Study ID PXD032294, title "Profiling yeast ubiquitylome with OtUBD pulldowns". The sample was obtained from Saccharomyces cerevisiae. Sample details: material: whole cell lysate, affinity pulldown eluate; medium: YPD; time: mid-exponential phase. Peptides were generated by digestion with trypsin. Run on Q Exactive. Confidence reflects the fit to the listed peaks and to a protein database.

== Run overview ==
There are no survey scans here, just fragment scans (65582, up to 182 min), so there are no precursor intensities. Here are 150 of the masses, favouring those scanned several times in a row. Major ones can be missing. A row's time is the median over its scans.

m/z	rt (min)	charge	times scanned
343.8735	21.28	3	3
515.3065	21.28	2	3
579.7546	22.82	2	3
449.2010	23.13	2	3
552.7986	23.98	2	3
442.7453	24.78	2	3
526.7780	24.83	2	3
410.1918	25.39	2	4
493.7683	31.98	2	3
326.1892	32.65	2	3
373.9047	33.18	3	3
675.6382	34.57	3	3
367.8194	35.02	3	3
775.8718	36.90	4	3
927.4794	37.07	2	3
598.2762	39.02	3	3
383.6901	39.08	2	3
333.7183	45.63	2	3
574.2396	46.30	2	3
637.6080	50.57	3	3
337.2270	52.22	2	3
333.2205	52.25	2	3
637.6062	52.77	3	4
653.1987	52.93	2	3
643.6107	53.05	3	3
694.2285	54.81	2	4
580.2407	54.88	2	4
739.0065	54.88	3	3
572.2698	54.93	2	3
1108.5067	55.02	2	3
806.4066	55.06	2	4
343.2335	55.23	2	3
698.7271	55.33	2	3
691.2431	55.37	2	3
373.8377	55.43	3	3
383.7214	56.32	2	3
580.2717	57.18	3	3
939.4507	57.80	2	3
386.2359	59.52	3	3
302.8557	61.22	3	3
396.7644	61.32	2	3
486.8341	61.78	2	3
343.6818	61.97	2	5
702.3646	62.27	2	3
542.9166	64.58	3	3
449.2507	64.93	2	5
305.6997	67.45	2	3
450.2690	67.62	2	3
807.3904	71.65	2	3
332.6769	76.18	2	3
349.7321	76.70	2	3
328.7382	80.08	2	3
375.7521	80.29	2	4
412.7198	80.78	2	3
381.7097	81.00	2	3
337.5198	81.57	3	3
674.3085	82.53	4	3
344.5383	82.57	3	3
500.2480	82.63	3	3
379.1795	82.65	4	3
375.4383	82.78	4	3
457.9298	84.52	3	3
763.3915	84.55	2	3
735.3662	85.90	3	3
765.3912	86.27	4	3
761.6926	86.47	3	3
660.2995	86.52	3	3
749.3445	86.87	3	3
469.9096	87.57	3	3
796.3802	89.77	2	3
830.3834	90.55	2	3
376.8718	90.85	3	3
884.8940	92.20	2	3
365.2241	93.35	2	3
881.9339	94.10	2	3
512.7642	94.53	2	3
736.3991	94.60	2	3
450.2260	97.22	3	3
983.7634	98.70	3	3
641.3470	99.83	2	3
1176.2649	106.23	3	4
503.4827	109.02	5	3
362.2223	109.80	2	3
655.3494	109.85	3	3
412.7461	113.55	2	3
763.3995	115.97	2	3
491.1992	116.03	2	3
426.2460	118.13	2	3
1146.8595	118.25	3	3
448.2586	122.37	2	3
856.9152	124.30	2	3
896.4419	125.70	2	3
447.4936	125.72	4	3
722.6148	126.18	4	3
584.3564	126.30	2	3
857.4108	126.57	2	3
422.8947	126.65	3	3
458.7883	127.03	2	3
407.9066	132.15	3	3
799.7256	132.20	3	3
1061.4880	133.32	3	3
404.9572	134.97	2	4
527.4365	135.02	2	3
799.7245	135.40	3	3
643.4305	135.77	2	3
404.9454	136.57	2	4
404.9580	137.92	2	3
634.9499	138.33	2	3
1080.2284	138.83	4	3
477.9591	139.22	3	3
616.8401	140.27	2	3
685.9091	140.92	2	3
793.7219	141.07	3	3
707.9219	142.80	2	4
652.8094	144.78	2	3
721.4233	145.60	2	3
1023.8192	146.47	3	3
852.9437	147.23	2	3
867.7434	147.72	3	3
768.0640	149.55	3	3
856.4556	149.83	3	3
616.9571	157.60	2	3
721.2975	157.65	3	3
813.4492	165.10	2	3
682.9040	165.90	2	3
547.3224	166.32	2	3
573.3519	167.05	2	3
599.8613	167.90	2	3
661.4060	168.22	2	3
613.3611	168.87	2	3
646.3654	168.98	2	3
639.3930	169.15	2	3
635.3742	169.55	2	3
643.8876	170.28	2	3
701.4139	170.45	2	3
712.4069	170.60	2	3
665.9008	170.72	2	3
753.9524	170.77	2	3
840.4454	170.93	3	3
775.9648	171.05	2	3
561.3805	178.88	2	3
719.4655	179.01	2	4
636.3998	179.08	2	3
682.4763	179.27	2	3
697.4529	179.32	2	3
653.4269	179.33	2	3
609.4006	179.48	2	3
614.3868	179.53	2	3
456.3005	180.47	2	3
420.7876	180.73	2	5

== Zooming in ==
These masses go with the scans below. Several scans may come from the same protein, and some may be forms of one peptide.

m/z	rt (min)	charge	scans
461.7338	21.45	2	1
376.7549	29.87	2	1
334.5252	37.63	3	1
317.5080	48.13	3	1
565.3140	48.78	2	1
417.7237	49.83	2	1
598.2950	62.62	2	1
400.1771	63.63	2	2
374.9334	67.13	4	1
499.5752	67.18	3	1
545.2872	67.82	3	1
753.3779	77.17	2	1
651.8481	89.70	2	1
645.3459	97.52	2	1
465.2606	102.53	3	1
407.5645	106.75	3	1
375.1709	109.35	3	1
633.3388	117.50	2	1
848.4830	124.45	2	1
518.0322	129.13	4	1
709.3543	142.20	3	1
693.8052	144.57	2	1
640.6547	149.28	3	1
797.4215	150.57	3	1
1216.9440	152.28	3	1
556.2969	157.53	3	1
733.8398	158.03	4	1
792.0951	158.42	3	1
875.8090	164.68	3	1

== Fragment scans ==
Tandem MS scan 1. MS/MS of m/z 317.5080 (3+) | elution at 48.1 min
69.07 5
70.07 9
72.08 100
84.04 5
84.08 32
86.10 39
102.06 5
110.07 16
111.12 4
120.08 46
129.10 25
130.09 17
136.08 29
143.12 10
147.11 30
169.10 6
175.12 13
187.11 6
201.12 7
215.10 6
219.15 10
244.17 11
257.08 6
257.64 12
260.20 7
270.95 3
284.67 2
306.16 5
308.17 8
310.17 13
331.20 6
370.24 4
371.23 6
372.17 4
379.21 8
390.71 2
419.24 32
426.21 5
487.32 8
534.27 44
Ion assignments: 147.11 = y1+ +K | 310.17 = y2+ +Y | 390.71 = y6++ | 308.17 = b3+ +GIH | 379.21 = b4+ +A | 129.10 = y1-H2O+ | 130.09 = y1-NH3+ | 143.12 = a2+ | 372.17 = int(HAY) | 72.08 = imm V | 84.08 = imm K-NH3 | 86.10 = imm L/I | 110.07 = imm H | 136.08 = imm Y
Ranking:
  GIHAYVYK, probability 99%
From: Trehalose synthase complex regulatory subunit TSL1 (TSL1, P38427)

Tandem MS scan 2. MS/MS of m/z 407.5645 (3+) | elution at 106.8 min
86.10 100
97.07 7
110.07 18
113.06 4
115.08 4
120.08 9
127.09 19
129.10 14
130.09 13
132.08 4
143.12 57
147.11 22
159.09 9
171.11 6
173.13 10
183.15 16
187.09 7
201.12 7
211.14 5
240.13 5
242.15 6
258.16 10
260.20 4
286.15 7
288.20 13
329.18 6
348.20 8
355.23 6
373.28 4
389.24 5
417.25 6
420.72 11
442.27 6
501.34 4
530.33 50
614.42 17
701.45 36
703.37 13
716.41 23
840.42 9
Ion assignments: 147.11 = y1+ +K | 389.24 = y3+ +LE | 703.37 = y5+ +WQ | 840.42 = y6+ +H | 420.72 = y6++ | 171.11 = b2+ +GL | 129.10 = y1-H2O+ | 130.09 = y1-NH3+ | 143.12 = a2+ | 183.15 = int(LP-CO) | 211.14 = int(LP) | 242.15 = int(QL) | 348.20 = int(PLH) | 86.10 = imm L/I | 110.07 = imm H | 159.09 = imm W
Ranking:
  GLPLHWQLEK, probability 98%
From: Urea amidolyase (DUR1,2, P32528)

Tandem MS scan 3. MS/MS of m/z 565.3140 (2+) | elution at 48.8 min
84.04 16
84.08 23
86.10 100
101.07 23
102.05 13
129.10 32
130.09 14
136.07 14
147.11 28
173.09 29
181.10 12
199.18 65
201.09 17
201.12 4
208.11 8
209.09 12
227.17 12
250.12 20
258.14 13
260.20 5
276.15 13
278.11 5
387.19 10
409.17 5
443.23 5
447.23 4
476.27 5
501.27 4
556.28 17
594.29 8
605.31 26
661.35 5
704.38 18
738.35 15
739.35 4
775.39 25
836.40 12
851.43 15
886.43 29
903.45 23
Ion assignments: 147.11 = y1+ +K | 260.20 = y2+ +L | 476.27 = y4+ +SE | 661.35 = y6+ +AN | 775.39 = y7+ +N | 903.45 = y8+ +Q | 227.17 = b2+ +LI | 129.10 = y1-H2O+ | 130.09 = y1-NH3+ | 886.43 = y8-NH3+ | 443.23 = y8-H2O++ | 199.18 = a2+ | 84.04 = imm E-H2O | 84.08 = imm K-NH3 | 86.10 = imm L/I | 101.07 = imm Q | 102.05 = imm E
Ranking:
  LIQNANSELK, probability 99%
From: Urea amidolyase (DUR1,2, P32528)

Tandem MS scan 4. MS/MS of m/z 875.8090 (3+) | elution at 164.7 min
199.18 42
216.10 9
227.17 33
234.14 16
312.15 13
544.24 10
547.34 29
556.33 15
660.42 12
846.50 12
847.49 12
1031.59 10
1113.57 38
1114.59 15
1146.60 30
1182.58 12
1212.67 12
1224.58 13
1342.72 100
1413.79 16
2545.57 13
Ion assignments: 234.14 = y2+ +SK | 547.34 = y5+ +SLI | 660.42 = y6+ +I | 846.50 = y7+ +W | 1031.59 = y9+ +NA | 1146.60 = y10+ +D | 1342.72 = y12+ +PV | 1413.79 = y13+ +A | 227.17 = b2+ +LL | 556.33 = b5+ +ESL | 1113.57 = b10+ | 199.18 = a2+ | 216.10 = int(SQ) | 312.15 = int(PVD) | 847.49 = y7+ M+1
Ranking:
  LLESLLDSQNVAPVDNAWISLISK, probability 90%
From: Urea amidolyase (DUR1,2, P32528)

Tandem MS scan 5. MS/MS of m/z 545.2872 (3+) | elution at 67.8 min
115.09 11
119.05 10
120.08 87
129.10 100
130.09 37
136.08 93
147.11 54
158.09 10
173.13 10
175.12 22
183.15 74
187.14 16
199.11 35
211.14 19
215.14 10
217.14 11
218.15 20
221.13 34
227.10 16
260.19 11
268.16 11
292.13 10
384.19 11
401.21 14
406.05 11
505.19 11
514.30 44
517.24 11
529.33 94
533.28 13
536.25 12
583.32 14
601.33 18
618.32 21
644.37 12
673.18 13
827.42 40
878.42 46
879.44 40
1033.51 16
Ion assignments: 147.11 = y1+ +K | 218.15 = y2+ +A | 529.33 = y5+ +PTL | 644.37 = y6+ +D | 1033.51 = y9+ +PEY | 401.21 = b4+ | 514.30 = b5+ +I | 601.33 = b6+ +S | 827.42 = b8+ +PE | 129.10 = y1-H2O+ | 130.09 = y1-NH3+ | 384.19 = b4-NH3+ | 583.32 = b6-H2O+ | 187.14 = int(TL-CO) | 199.11 = int(PT) | 215.14 = int(TL) | 227.10 = int(PE) | 505.19 = int(PEYD) | 136.08 = imm Y
Ranking:
  KGTNISPEYDPTLAK, probability 99%
From: Urea amidolyase (DUR1,2, P32528)

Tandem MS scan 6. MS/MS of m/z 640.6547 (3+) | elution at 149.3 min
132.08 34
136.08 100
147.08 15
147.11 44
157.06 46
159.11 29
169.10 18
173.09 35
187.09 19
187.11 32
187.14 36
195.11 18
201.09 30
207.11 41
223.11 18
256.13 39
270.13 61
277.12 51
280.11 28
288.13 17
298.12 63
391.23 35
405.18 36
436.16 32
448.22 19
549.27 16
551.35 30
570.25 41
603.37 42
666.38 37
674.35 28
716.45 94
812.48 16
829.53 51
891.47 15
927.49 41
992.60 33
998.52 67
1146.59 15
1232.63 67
Ion assignments: 147.11 = y1+ +K | 551.35 = y4+ +IYK | 666.38 = y5+ +D | 927.49 = y7+ +NF | 998.52 = y8+ +A | 1232.63 = y10+ +SF | 298.12 = b2-H2O+ | 288.13 = a2+ | 136.08 = imm Y
Ranking:
  EWSSVVSFANFDIYKK, probability 90%
From: Prephenate dehydrogenase [NADP(+)] (TYR1, P20049)

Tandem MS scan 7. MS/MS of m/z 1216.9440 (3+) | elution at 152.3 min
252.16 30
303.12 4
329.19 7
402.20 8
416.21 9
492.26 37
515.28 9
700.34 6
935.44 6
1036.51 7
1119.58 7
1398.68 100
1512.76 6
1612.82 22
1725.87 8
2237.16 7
Ion assignments: 329.19 = y3+ +PGR | 492.26 = y4+ +Y | 935.44 = y8+ | 1036.51 = y9+ +T | 1398.68 = y13+ | 1612.82 = y15+ +TL | 1725.87 = y16+ +I | 2237.16 = y21+ | 402.20 = b4+ | 515.28 = b5+ +I | 416.21 = y7-NH3++ | 1512.76 = b28-H2O++
Ranking:
  VSTNILNSYQYEPTAIEITLPGAHTSIQDYPGR, probability 90%
From: Urea amidolyase (DUR1,2, P32528)

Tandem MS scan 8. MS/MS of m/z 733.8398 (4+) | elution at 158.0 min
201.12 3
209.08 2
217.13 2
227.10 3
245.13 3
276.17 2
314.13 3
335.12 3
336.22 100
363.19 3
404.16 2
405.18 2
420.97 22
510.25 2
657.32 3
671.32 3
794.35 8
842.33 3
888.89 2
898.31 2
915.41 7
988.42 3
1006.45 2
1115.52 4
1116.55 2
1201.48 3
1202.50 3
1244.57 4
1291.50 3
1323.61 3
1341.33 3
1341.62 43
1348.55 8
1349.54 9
Ion assignments: 363.19 = y3+ +SEK | 510.25 = y4+ +F | 657.32 = y5+ +F | 915.41 = y7+ +EE | 1115.52 = y9+ +SI | 1244.57 = y10+ +E | 1341.62 = y11+ +P | 671.32 = y11++ | 1323.61 = y11-H2O+ | 314.13 = int(PES)
Ranking:
  IGVTC[Methylthio]GPHGSPDFFKPESIEEFFSEK selected as M+2, probability 90%
From: Urea amidolyase (DUR1,2, P32528)

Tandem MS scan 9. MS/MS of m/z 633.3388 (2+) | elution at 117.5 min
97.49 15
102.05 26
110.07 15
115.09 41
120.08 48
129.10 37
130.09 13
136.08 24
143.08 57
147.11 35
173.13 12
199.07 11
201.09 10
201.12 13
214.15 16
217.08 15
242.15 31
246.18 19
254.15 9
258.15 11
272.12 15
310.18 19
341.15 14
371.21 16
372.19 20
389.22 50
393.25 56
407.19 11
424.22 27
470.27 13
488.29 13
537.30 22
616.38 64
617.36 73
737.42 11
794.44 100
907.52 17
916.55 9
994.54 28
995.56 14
Ion assignments: 147.11 = y1+ +K | 310.18 = y2+ +Y | 424.22 = y3+ +N | 537.30 = y4+ +L | 737.42 = y6+ +SL | 794.44 = y7+ +G | 907.52 = y8+ +L | 143.08 = b2+ +AA | 272.12 = b3+ +E | 129.10 = y1-H2O+ | 130.09 = y1-NH3+ | 407.19 = y3-NH3+ | 341.15 = b4-H2O+ | 115.09 = a2+ | 173.13 = int(SL-CO) | 199.07 = int(ES-H2O) | 201.09 = int(AE) | 201.12 = int(SL) | 217.08 = int(ES) | 258.15 = int(SLG) | 102.05 = imm E | 136.08 = imm Y
Ranking:
  AAESLGSLLNYK, probability 99%
From: Urea amidolyase (DUR1,2, P32528)

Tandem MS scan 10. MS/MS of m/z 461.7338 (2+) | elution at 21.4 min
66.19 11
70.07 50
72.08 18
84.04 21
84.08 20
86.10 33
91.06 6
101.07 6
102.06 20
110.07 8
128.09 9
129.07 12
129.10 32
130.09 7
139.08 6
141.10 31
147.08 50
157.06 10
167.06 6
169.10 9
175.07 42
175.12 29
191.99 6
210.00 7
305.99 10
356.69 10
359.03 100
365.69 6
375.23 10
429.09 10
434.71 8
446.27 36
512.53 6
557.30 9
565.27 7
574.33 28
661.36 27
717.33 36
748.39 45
Ion assignments: 175.12 = y1+ +R | 375.23 = y3+ +SL | 446.27 = y4+ +A | 574.33 = y5+ +Q | 661.36 = y6+ +S | 748.39 = y7+ +S | 175.07 = b2+ +SS | 557.30 = y5-NH3+ | 365.69 = y7-H2O++ | 157.06 = b2-H2O+ | 147.08 = a2+ | 84.04 = imm Q-NH3 | 86.10 = imm L/I | 101.07 = imm Q
Ranking:
  SSSSQASLR, probability 99%
From: Urea amidolyase (DUR1,2, P32528)

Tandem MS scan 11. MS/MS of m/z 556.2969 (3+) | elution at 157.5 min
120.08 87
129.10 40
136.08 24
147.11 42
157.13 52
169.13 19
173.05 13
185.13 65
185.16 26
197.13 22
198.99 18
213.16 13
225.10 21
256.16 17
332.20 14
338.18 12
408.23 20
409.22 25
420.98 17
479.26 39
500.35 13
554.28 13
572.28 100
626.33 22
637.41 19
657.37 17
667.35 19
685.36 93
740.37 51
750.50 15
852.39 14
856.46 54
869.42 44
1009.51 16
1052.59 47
Ion assignments: 147.11 = y1+ +K | 408.23 = y3+ +NF | 479.26 = y4+ +A | 626.33 = y5+ +F | 740.37 = y6+ +N | 869.42 = y7+ +E | 225.10 = b2+ +HS | 338.18 = b3+ +L | 409.22 = b4+ +A | 572.28 = b5+ +Y | 685.36 = b6+ +L | 129.10 = y1-H2O+ | 852.39 = y7-NH3+ | 554.28 = b5-H2O+ | 667.35 = b6-H2O+ | 657.37 = a6+ | 157.13 = int(LA-CO) | 185.13 = int(LA) | 120.08 = imm F | 136.08 = imm Y
Ranking:
  HSLAYLLENFANFK, probability 90%
From: Exosome complex exonuclease RRP6 (RRP6, Q12149)

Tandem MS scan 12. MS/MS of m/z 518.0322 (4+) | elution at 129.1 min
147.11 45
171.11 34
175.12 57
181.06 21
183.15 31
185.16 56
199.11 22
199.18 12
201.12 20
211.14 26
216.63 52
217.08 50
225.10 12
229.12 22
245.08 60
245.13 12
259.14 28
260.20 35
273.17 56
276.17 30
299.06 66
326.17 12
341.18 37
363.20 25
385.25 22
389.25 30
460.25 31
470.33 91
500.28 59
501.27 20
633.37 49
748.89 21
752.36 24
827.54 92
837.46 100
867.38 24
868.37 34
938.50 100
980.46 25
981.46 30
Ion assignments: 147.11 = y1+ +K | 260.20 = y2+ +L | 470.33 = y4+ +PL | 827.54 = y7+ +PFI | 748.89 = y13++ | 276.17 = b2+ +FK | 363.20 = b3+ +S | 460.25 = b4+ +P | 259.14 = b2-NH3+ | 326.17 = int(PID)
Ranking:
  FKSPIDNSESHPFIPLLK, probability 90%
From: Exosome complex exonuclease RRP6 (RRP6, Q12149)

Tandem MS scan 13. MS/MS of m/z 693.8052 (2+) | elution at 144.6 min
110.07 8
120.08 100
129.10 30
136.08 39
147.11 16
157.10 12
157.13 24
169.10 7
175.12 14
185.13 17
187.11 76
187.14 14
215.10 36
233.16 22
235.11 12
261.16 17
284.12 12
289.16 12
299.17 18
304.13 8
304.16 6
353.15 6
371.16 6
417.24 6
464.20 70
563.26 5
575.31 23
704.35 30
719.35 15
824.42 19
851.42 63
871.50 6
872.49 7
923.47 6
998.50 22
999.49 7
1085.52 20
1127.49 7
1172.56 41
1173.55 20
Ion assignments: 147.11 = y1+ +K | 464.20 = y4+ +PAC[Methylthio] | 563.26 = y5+ +V | 719.35 = y7+ +GV | 157.10 = b2+ +GV | 304.16 = b3+ +F | 129.10 = a2+ | 120.08 = imm F
Ranking:
  GVFSC[Methylthio]QGVVPAC[Methylthio]K, probability 99%
From: Urea amidolyase (DUR1,2, P32528)

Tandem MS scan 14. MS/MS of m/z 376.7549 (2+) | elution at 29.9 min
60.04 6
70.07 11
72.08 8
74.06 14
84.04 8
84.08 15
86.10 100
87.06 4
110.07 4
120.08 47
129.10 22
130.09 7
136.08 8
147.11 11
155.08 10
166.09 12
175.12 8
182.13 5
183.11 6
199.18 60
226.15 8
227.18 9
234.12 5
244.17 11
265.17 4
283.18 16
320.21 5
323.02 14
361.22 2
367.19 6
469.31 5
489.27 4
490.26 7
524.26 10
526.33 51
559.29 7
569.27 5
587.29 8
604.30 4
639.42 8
Ion assignments: 147.11 = y1+ +K | 244.17 = y2+ +P | 469.31 = y4+ +PK | 526.33 = y5+ +G | 639.42 = y6+ +I | 320.21 = y6++ | 227.18 = b2+ +LI | 129.10 = y1-H2O+ | 130.09 = y1-NH3+ | 226.15 = y2-H2O+ | 199.18 = a2+ | 155.08 = int(GP) | 283.18 = int(GPK) | 70.07 = imm P | 84.08 = imm K-NH3 | 86.10 = imm L/I
Ranking:
  LIGPKPK, probability 98%
From: Urea amidolyase (DUR1,2, P32528)

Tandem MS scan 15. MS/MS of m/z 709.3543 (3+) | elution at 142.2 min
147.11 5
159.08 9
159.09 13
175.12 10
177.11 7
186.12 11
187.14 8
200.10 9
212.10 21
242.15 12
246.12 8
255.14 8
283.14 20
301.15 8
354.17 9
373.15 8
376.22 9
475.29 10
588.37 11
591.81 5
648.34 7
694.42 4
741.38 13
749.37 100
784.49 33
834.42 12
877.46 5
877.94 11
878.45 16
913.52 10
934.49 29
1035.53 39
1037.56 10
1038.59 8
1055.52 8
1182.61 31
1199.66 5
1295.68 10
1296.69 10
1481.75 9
Ion assignments: 175.12 = y1+ +R | 749.37 = y6+ | 877.46 = y7+ +K | 934.49 = y8+ +G | 1035.53 = y9+ +T | 1182.61 = y10+ +F | 591.81 = y10++ | 1295.68 = y11+ +L | 1481.75 = y13+ +GE | 741.38 = y13++ | 834.42 = y14++ +W | 877.94 = y15++ +S | 200.10 = b3+ +AAG | 301.15 = b4+ +T | 283.14 = b4-H2O+ | 354.17 = b5-H2O+ | 159.08 = int(GT) | 186.12 = int(GK) | 373.15 = int(WGE) | 159.09 = imm W | 878.45 = y15++ M+1 | 1296.69 = y11+ M+1
Ranking:
  AAGTASWGELFTGKPAMFQR, probability 99%
From: Low-affinity glucose transporter HXT1 (HXT1, P32465)

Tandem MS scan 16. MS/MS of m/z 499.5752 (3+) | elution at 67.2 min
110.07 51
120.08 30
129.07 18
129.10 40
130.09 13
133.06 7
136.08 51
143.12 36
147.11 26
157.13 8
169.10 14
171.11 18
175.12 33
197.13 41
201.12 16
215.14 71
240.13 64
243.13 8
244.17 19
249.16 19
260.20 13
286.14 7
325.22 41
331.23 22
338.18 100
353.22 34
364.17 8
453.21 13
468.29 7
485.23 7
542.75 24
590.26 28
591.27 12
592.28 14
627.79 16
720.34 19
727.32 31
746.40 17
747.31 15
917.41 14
Ion assignments: 175.12 = y1+ +R | 338.18 = y2+ +Y | 453.21 = y3+ +D | 590.26 = y4+ +H | 727.32 = y5+ +H | 364.17 = y5++ | 485.23 = y7++ +LE | 542.75 = y8++ +D | 592.28 = y9++ +V | 627.79 = y10++ +A | 243.13 = b2+ +EI | 215.14 = a2+ | 143.12 = int(AV-CO) | 171.11 = int(AV) | 286.14 = int(AVD) | 110.07 = imm H | 136.08 = imm Y
Ranking:
  EIAVDLEHHDYR, probability 99%
From: Exosome complex exonuclease RRP6 (RRP6, Q12149)

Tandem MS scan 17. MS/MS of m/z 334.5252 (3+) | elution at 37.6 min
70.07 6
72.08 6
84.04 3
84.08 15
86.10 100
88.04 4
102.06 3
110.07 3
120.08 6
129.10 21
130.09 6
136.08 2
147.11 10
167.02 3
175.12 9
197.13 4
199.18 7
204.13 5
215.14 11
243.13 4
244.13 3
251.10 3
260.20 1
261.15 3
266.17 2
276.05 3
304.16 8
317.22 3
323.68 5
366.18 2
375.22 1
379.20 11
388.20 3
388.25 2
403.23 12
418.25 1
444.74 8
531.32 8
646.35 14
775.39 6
Ion assignments: 175.12 = y1+ +R | 304.16 = y2+ +E | 403.23 = y3+ +V | 531.32 = y4+ +K | 266.17 = y4++ | 646.35 = y5+ +D | 323.68 = y5++ | 775.39 = y6+ +E | 388.20 = y6++ | 444.74 = y7++ +L | 379.20 = y6-H2O++ | 199.18 = a2+ | 215.14 = int(LE-CO) | 243.13 = int(LE) | 244.13 = int(DK) | 72.08 = imm V | 84.04 = imm E-H2O | 84.08 = imm K-NH3 | 86.10 = imm L/I | 88.04 = imm D | 102.06 = imm E
Ranking:
  ILEDKVER, probability 99%
From: Trehalose synthase complex regulatory subunit TSL1 (TSL1, P38427)

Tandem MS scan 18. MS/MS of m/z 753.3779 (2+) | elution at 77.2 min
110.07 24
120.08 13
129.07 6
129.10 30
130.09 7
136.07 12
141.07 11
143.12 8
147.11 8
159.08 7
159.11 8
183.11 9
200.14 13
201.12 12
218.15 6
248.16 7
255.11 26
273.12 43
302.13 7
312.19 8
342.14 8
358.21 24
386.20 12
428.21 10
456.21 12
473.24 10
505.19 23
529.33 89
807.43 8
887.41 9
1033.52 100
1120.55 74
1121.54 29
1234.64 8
Compared with scan 5, this peptide measures about 128.10 Da lighter. Shared peaks include scan 5's y1+, y2+, y5+ and y9+. Moved by the same mass: that scan's b4+ to 273.12 (b3+ here), b5+ to 386.20 (b4+ here), b6+ to 473.24 (b5+ here).
Ion assignments: 147.11 = y1+ +K | 218.15 = y2+ +A | 529.33 = y5+ +PTL | 807.43 = y7+ +YD | 1033.52 = y9+ +PE | 1120.55 = y10+ +S | 159.08 = b2+ +GT | 273.12 = b3+ +N | 386.20 = b4+ +I | 473.24 = b5+ +S | 129.10 = y1-H2O+ | 130.09 = y1-NH3+ | 200.14 = y2-H2O+ | 201.12 = y2-NH3+ | 141.07 = b2-H2O+ | 255.11 = b3-H2O+ | 456.21 = b5-NH3+ | 358.21 = a4+ | 312.19 = int(PTL) | 505.19 = int(PEYD) | 136.07 = imm Y
Ranking:
  GTNISPEYDPTLAK, probability 99%
From: Urea amidolyase (DUR1,2, P32528)

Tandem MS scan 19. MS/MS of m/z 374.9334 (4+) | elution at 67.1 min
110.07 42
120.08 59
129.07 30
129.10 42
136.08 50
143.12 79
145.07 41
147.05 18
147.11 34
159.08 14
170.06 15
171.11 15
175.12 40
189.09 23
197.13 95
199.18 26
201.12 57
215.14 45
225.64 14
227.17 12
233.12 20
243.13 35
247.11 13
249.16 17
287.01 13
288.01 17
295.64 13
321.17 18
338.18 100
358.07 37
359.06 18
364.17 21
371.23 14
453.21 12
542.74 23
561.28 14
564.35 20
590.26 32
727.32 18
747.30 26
Same neutral mass as scan 16, in a different charge state and at about the same time. The peaks in common include scan 16's b2+, y1+, y2+, y3+, y4+, y5+, y5++ and y8++.
Ion assignments: 175.12 = y1+ +R | 338.18 = y2+ +Y | 453.21 = y3+ +D | 590.26 = y4+ +H | 295.64 = y4++ | 727.32 = y5+ +H | 364.17 = y5++ | 542.74 = y8++ +DLE | 243.13 = b2+ +EI | 215.14 = a2+ | 110.07 = imm H | 136.08 = imm Y
Ranking:
  EIAVDLEHHDYR, probability 99%
From: Exosome complex exonuclease RRP6 (RRP6, Q12149)

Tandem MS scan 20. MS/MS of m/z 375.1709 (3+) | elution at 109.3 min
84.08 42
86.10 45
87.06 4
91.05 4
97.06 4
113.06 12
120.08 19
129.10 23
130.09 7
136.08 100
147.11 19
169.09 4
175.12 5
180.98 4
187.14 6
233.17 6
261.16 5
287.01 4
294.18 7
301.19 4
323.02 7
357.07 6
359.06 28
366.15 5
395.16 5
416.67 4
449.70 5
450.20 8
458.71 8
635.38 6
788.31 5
Ion assignments: nothing assigned
Ranking: none found

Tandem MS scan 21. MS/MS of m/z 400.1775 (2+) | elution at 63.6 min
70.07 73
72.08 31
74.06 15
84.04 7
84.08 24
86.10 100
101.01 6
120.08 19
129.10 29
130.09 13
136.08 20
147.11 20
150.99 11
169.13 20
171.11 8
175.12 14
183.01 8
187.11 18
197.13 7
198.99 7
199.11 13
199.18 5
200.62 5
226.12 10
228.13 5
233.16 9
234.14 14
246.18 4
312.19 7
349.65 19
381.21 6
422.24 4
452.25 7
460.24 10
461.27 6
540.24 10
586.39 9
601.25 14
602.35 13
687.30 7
Ion assignments: 147.11 = y1+ +K | 234.14 = y2+ +S | 381.21 = y3+ +F | 452.25 = y4+ +A | 601.25 = y5+ +C[Methylthio] | 349.65 = y6++ +P | 199.11 = b2+ +TP | 129.10 = y1-H2O+ | 130.09 = y1-NH3+ | 74.06 = a1+ | 171.11 = a2+ | 70.07 = imm P | 84.08 = imm K-NH3 | 120.08 = imm F
Ranking:
  TPC[Methylthio]AFSK, probability 99%
From: Urea amidolyase (DUR1,2, P32528)

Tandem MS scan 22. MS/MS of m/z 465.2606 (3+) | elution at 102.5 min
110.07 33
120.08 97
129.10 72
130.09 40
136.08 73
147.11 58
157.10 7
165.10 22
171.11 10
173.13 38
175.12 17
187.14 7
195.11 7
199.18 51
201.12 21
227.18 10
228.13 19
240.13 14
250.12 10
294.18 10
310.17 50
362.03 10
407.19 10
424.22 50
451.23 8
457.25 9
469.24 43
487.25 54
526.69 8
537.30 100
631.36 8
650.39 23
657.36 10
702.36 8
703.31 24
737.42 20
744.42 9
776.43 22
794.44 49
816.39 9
Against scan 9, the neutral mass is about 128.10 Da heavier. Recurring here: scan 9's y1+, y2+, y3+, y4+, y6+ and y7+.
Ion assignments: 147.11 = y1+ +K | 310.17 = y2+ +Y | 424.22 = y3+ +N | 537.30 = y4+ +L | 650.39 = y5+ +L | 737.42 = y6+ +S | 794.44 = y7+ +G | 487.25 = b5+ | 657.36 = b7+ +LG | 129.10 = y1-H2O+ | 130.09 = y1-NH3+ | 407.19 = y3-NH3+ | 776.43 = y7-H2O+ | 469.24 = b5-H2O+ | 171.11 = int(LG) | 173.13 = int(SL-CO) | 199.18 = int(LL-CO) | 201.12 = int(SL) | 227.18 = int(LL) | 228.13 = int(LN) | 136.08 = imm Y
Ranking:
  KAAESLGSLLNYK, probability 99%
From: Urea amidolyase (DUR1,2, P32528)

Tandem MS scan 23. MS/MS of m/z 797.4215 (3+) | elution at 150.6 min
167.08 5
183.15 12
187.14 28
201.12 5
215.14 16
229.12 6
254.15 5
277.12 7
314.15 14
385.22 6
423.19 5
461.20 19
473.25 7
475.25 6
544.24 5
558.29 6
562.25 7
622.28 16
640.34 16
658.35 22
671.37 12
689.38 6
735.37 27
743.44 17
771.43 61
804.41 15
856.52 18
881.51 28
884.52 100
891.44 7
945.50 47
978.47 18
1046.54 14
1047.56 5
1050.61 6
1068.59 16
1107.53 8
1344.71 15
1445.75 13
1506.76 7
Ion assignments: 423.19 = y3+ +M[Oxidation]EK | 622.28 = y5+ +AQ | 735.37 = y6+ +L | 945.50 = y8+ +PI | 473.25 = y8++ | 1046.54 = y9+ +T | 1506.76 = y13+ | 385.22 = b3+ +RLD | 658.35 = b6+ +SVS | 771.43 = b7+ +I | 884.52 = b8+ +L | 1068.59 = b10+ +PS | 1344.71 = b12+ +FE | 1445.75 = b13+ +T | 558.29 = y5-CH4SO+ | 671.37 = y6-CH4SO+ | 881.51 = y8-CH4SO+ | 640.34 = b6-H2O+ | 743.44 = a7+ | 856.52 = a8+ | 201.12 = int(SI) | 229.12 = int(LD) | 277.12 = int(FE) | 461.20 = int(PSFE) | 562.25 = int(PSFET)
Ranking:
  RLDSVSILPSFETPILAQM[Oxidation]EK, probability 90%
From: Urea amidolyase (DUR1,2, P32528)

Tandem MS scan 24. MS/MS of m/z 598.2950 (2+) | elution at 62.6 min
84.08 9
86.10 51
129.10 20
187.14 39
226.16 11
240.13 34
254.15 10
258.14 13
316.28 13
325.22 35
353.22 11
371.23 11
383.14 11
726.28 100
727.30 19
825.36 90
Ion assignments: 383.14 = y3+ +SC[Methylthio]K | 726.28 = y7+ | 825.36 = y8+ +V | 258.14 = b3+ +VGT | 371.23 = b4+ +I | 240.13 = b3-H2O+ | 353.22 = b4-H2O+ | 129.10 = a2+ | 84.08 = imm K-NH3 | 86.10 = imm L/I
Ranking:
  VGTIVGGQTSC[Methylthio]K, probability 90%
From: Prephenate dehydrogenase [NADP(+)] (TYR1, P20049)

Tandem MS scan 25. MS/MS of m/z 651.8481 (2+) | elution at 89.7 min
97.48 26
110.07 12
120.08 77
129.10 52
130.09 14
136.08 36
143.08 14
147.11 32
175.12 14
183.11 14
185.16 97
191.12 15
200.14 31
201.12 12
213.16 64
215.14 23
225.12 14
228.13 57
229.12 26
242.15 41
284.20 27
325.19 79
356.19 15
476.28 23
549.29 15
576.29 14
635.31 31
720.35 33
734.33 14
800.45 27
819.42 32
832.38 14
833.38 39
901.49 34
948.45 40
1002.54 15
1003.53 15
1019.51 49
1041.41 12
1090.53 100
Ion assignments: 175.12 = y1+ +R | 476.28 = y4+ +ITS | 720.35 = y6+ +ED | 819.42 = y7+ +V | 948.45 = y8+ +E | 1019.51 = y9+ +A | 1090.53 = y10+ +A | 213.16 = b2+ +VI | 284.20 = b3+ +A | 185.16 = a2+
Ranking:
  VIAAEVEDITSR, probability 99%
From: Uncharacterized protein YJL049W (YJL049W, P47048)

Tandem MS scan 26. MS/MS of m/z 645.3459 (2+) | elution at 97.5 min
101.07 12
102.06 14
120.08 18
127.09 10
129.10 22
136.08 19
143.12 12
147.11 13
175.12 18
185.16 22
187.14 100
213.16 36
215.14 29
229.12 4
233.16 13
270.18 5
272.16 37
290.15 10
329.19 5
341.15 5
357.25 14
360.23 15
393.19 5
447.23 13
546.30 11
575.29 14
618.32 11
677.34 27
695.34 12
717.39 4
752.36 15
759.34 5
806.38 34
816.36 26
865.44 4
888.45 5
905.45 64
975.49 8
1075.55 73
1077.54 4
Ion assignments: 175.12 = y1+ +R | 546.30 = y5+ | 677.34 = y6+ +M | 806.38 = y7+ +E | 905.45 = y8+ +V | 1075.55 = y10+ +GI | 215.14 = b2+ +TI | 272.16 = b3+ +G | 187.14 = a2+ | 185.16 = int(IV-CO) | 213.16 = int(IV) | 229.12 = int(VE) | 270.18 = int(GIV) | 101.07 = imm Q | 102.06 = imm E
Ranking:
  TIGIVEMSQGVR, probability 99%
From: Urea amidolyase (DUR1,2, P32528)

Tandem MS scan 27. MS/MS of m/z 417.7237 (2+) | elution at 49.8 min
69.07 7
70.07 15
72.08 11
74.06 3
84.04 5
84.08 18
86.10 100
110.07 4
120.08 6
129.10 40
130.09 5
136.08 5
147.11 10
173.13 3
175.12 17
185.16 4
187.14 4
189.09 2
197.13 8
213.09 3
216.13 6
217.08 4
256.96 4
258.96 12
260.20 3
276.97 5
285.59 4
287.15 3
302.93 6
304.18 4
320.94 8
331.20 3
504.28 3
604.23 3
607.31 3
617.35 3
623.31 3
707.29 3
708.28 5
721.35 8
Ion assignments: 147.11 = y1+ +K | 260.20 = y2+ +I | 607.31 = y5+ +ESM | 721.35 = y6+ +N | 129.10 = y1-H2O+ | 130.09 = y1-NH3+ | 84.04 = imm E-H2O | 84.08 = imm K-NH3 | 86.10 = imm L/I
Ranking:
  INESMIK, probability 95%
From: Trehalose synthase complex regulatory subunit TSL1 (TSL1, P38427)

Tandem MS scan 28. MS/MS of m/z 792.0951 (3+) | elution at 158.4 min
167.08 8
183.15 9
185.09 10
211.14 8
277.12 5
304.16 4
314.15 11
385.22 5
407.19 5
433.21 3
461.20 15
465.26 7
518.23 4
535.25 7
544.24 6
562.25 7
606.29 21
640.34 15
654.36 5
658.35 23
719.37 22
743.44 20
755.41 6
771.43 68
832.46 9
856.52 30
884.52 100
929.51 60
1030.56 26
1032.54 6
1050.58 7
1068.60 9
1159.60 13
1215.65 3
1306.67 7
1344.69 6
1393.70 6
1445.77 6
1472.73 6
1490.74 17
Compared with scan 23, the neutral mass is about 15.98 Da lighter. Shared peaks include that scan's b3+, b6+, b7+, b8+, b10+, b12+ and b13+. Shifted by that mass, divided by the ion's charge: that scan's y6+ to 719.37, y8+ to 929.51, y8++ to 465.26, y9+ to 1030.56.
Ion assignments: 407.19 = y3+ +MEK | 535.25 = y4+ +Q | 606.29 = y5+ +A | 719.37 = y6+ +L | 832.46 = y7+ +I | 929.51 = y8+ +P | 465.26 = y8++ | 1030.56 = y9+ +T | 1159.60 = y10+ +E | 1306.67 = y11+ +F | 1393.70 = y12+ +S | 1490.74 = y13+ +P | 385.22 = b3+ +RLD | 658.35 = b6+ +SVS | 771.43 = b7+ +I | 884.52 = b8+ +L | 1068.60 = b10+ +PS | 1344.69 = b12+ +FE | 1445.77 = b13+ +T | 518.23 = y4-NH3+ | 1472.73 = y13-H2O+ | 640.34 = b6-H2O+ | 743.44 = a7+ | 856.52 = a8+ | 167.08 = int(PS-H2O) | 183.15 = int(LP-CO) | 185.09 = int(PS) | 211.14 = int(LP) | 277.12 = int(FE) | 461.20 = int(PSFE) | 562.25 = int(PSFET) | 654.36 = int(PILAQM)
Ranking:
  RLDSVSILPSFETPILAQMEK, probability 99%
From: Urea amidolyase (DUR1,2, P32528)

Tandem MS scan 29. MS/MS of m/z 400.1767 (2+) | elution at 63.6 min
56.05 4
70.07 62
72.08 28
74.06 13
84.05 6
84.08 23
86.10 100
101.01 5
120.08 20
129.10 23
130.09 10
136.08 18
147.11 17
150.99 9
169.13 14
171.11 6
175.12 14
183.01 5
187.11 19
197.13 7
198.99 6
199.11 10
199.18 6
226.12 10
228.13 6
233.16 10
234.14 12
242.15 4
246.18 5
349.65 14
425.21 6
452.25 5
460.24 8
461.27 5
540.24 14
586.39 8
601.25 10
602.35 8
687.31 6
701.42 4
The same precursor as scan 21 and at about the same time. The peaks in common include that scan's b2+, y1+, y2+, y4+, y5+ and y6++.
Ion assignments: 147.11 = y1+ +K | 234.14 = y2+ +S | 452.25 = y4+ +AF | 601.25 = y5+ +C[Methylthio] | 349.65 = y6++ +P | 199.11 = b2+ +TP | 129.10 = y1-H2O+ | 130.09 = y1-NH3+ | 74.06 = a1+ | 171.11 = a2+ | 70.07 = imm P | 84.08 = imm K-NH3 | 120.08 = imm F
Ranking:
  TPC[Methylthio]AFSK, probability 99%
From: Urea amidolyase (DUR1,2, P32528)

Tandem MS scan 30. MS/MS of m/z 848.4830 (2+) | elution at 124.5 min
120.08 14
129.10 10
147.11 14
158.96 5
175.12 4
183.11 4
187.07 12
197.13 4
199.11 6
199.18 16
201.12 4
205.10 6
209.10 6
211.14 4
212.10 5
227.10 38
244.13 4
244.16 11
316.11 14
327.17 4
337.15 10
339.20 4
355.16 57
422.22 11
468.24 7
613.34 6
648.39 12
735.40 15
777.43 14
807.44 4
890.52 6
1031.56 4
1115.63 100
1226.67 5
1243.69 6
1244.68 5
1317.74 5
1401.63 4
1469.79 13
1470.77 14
Ion assignments: 147.11 = y1+ +K | 422.22 = y4+ +STS | 648.39 = y6+ +LL | 777.43 = y7+ +E | 890.52 = y8+ +L | 1115.63 = y10+ +PQ | 1243.69 = y11+ +Q | 1469.79 = y13+ +PE | 735.40 = y13++ | 129.10 = y1-H2O+ | 613.34 = y11-H2O++ | 199.18 = a2+ | 183.11 = int(LS-H2O) | 199.11 = int(PE-CO) | 201.12 = int(LS) | 211.14 = int(LP) | 227.10 = int(PE) | 337.15 = int(PEQ-H2O) | 339.20 = int(PQL) | 355.16 = int(PEQ) | 468.24 = int(LPEQ)
Ranking:
  ILPEQPQLELLSTSK, probability 99%
From: Trafficking protein particle complex II-specific subunit 120 (TRS120, Q04183)

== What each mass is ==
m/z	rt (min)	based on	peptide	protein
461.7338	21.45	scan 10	SSSSQASLR	DUR1,2
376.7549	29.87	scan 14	LIGPKPK	DUR1,2
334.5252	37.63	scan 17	ILEDKVER	TSL1
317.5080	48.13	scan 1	GIHAYVYK	TSL1
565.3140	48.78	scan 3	LIQNANSELK	DUR1,2
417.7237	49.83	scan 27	INESMIK	TSL1
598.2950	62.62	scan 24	VGTIVGGQTSC[Methylthio]K	TYR1
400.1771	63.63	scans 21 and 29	TPC[Methylthio]AFSK	DUR1,2
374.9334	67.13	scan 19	EIAVDLEHHDYR	RRP6
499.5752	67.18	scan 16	EIAVDLEHHDYR	RRP6
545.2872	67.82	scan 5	KGTNISPEYDPTLAK	DUR1,2
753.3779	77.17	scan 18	GTNISPEYDPTLAK	DUR1,2
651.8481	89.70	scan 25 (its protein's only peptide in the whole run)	VIAAEVEDITSR	YJL049W (rests on one peptide)
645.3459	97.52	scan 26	TIGIVEMSQGVR	DUR1,2
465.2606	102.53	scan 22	KAAESLGSLLNYK	DUR1,2
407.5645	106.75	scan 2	GLPLHWQLEK	DUR1,2
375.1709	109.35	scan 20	unassigned	-
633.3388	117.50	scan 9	AAESLGSLLNYK	DUR1,2
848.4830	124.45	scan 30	ILPEQPQLELLSTSK	TRS120
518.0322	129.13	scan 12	FKSPIDNSESHPFIPLLK	RRP6
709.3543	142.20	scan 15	AAGTASWGELFTGKPAMFQR	HXT1
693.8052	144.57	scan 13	GVFSC[Methylthio]QGVVPAC[Methylthio]K	DUR1,2
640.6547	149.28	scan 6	EWSSVVSFANFDIYKK	TYR1
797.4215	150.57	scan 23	RLDSVSILPSFETPILAQM[Oxidation]EK	DUR1,2
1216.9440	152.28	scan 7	VSTNILNSYQYEPTAIEITLPGAHTSIQDYPGR	DUR1,2
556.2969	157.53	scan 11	HSLAYLLENFANFK	RRP6
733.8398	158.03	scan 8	IGVTC[Methylthio]GPHGSPDFFKPESIEEFFSEK selected as M+2	DUR1,2
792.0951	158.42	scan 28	RLDSVSILPSFETPILAQMEK	DUR1,2
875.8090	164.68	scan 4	LLESLLDSQNVAPVDNAWISLISK	DUR1,2

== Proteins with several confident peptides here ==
- Scans 1, 17 and 27: 3 peptides of Trehalose synthase complex regulatory subunit TSL1 (TSL1, P38427). These scans cover residues 909-916, 924-930 and 961-968 of its 1098 residues.
- Scans 2, 3, 4, 5, 7, 8, 9, 10, 13, 14, 18, 21, 22, 23, 26, 28 and 29: 15 peptides of Urea amidolyase (DUR1,2, P32528). These scans cover residues 26-58, 148-154, 203-215, 504-513, 887-899, 1003-1017, 1065-1097, 1263-1288, 1302-1308, 1408-1428, 1475-1486 and 1737-1746 of its 1835 residues.
- Scans 6 and 24: 2 peptides of Prephenate dehydrogenase [NADP(+)] (TYR1, P20049). These scans cover residues 98-109 and 395-410 of its 452 residues.
- Scans 11, 12, 16 and 19: 3 peptides of Exosome complex exonuclease RRP6 (RRP6, Q12149). These scans cover residues 136-153, 234-245 and 326-339 of its 733 residues.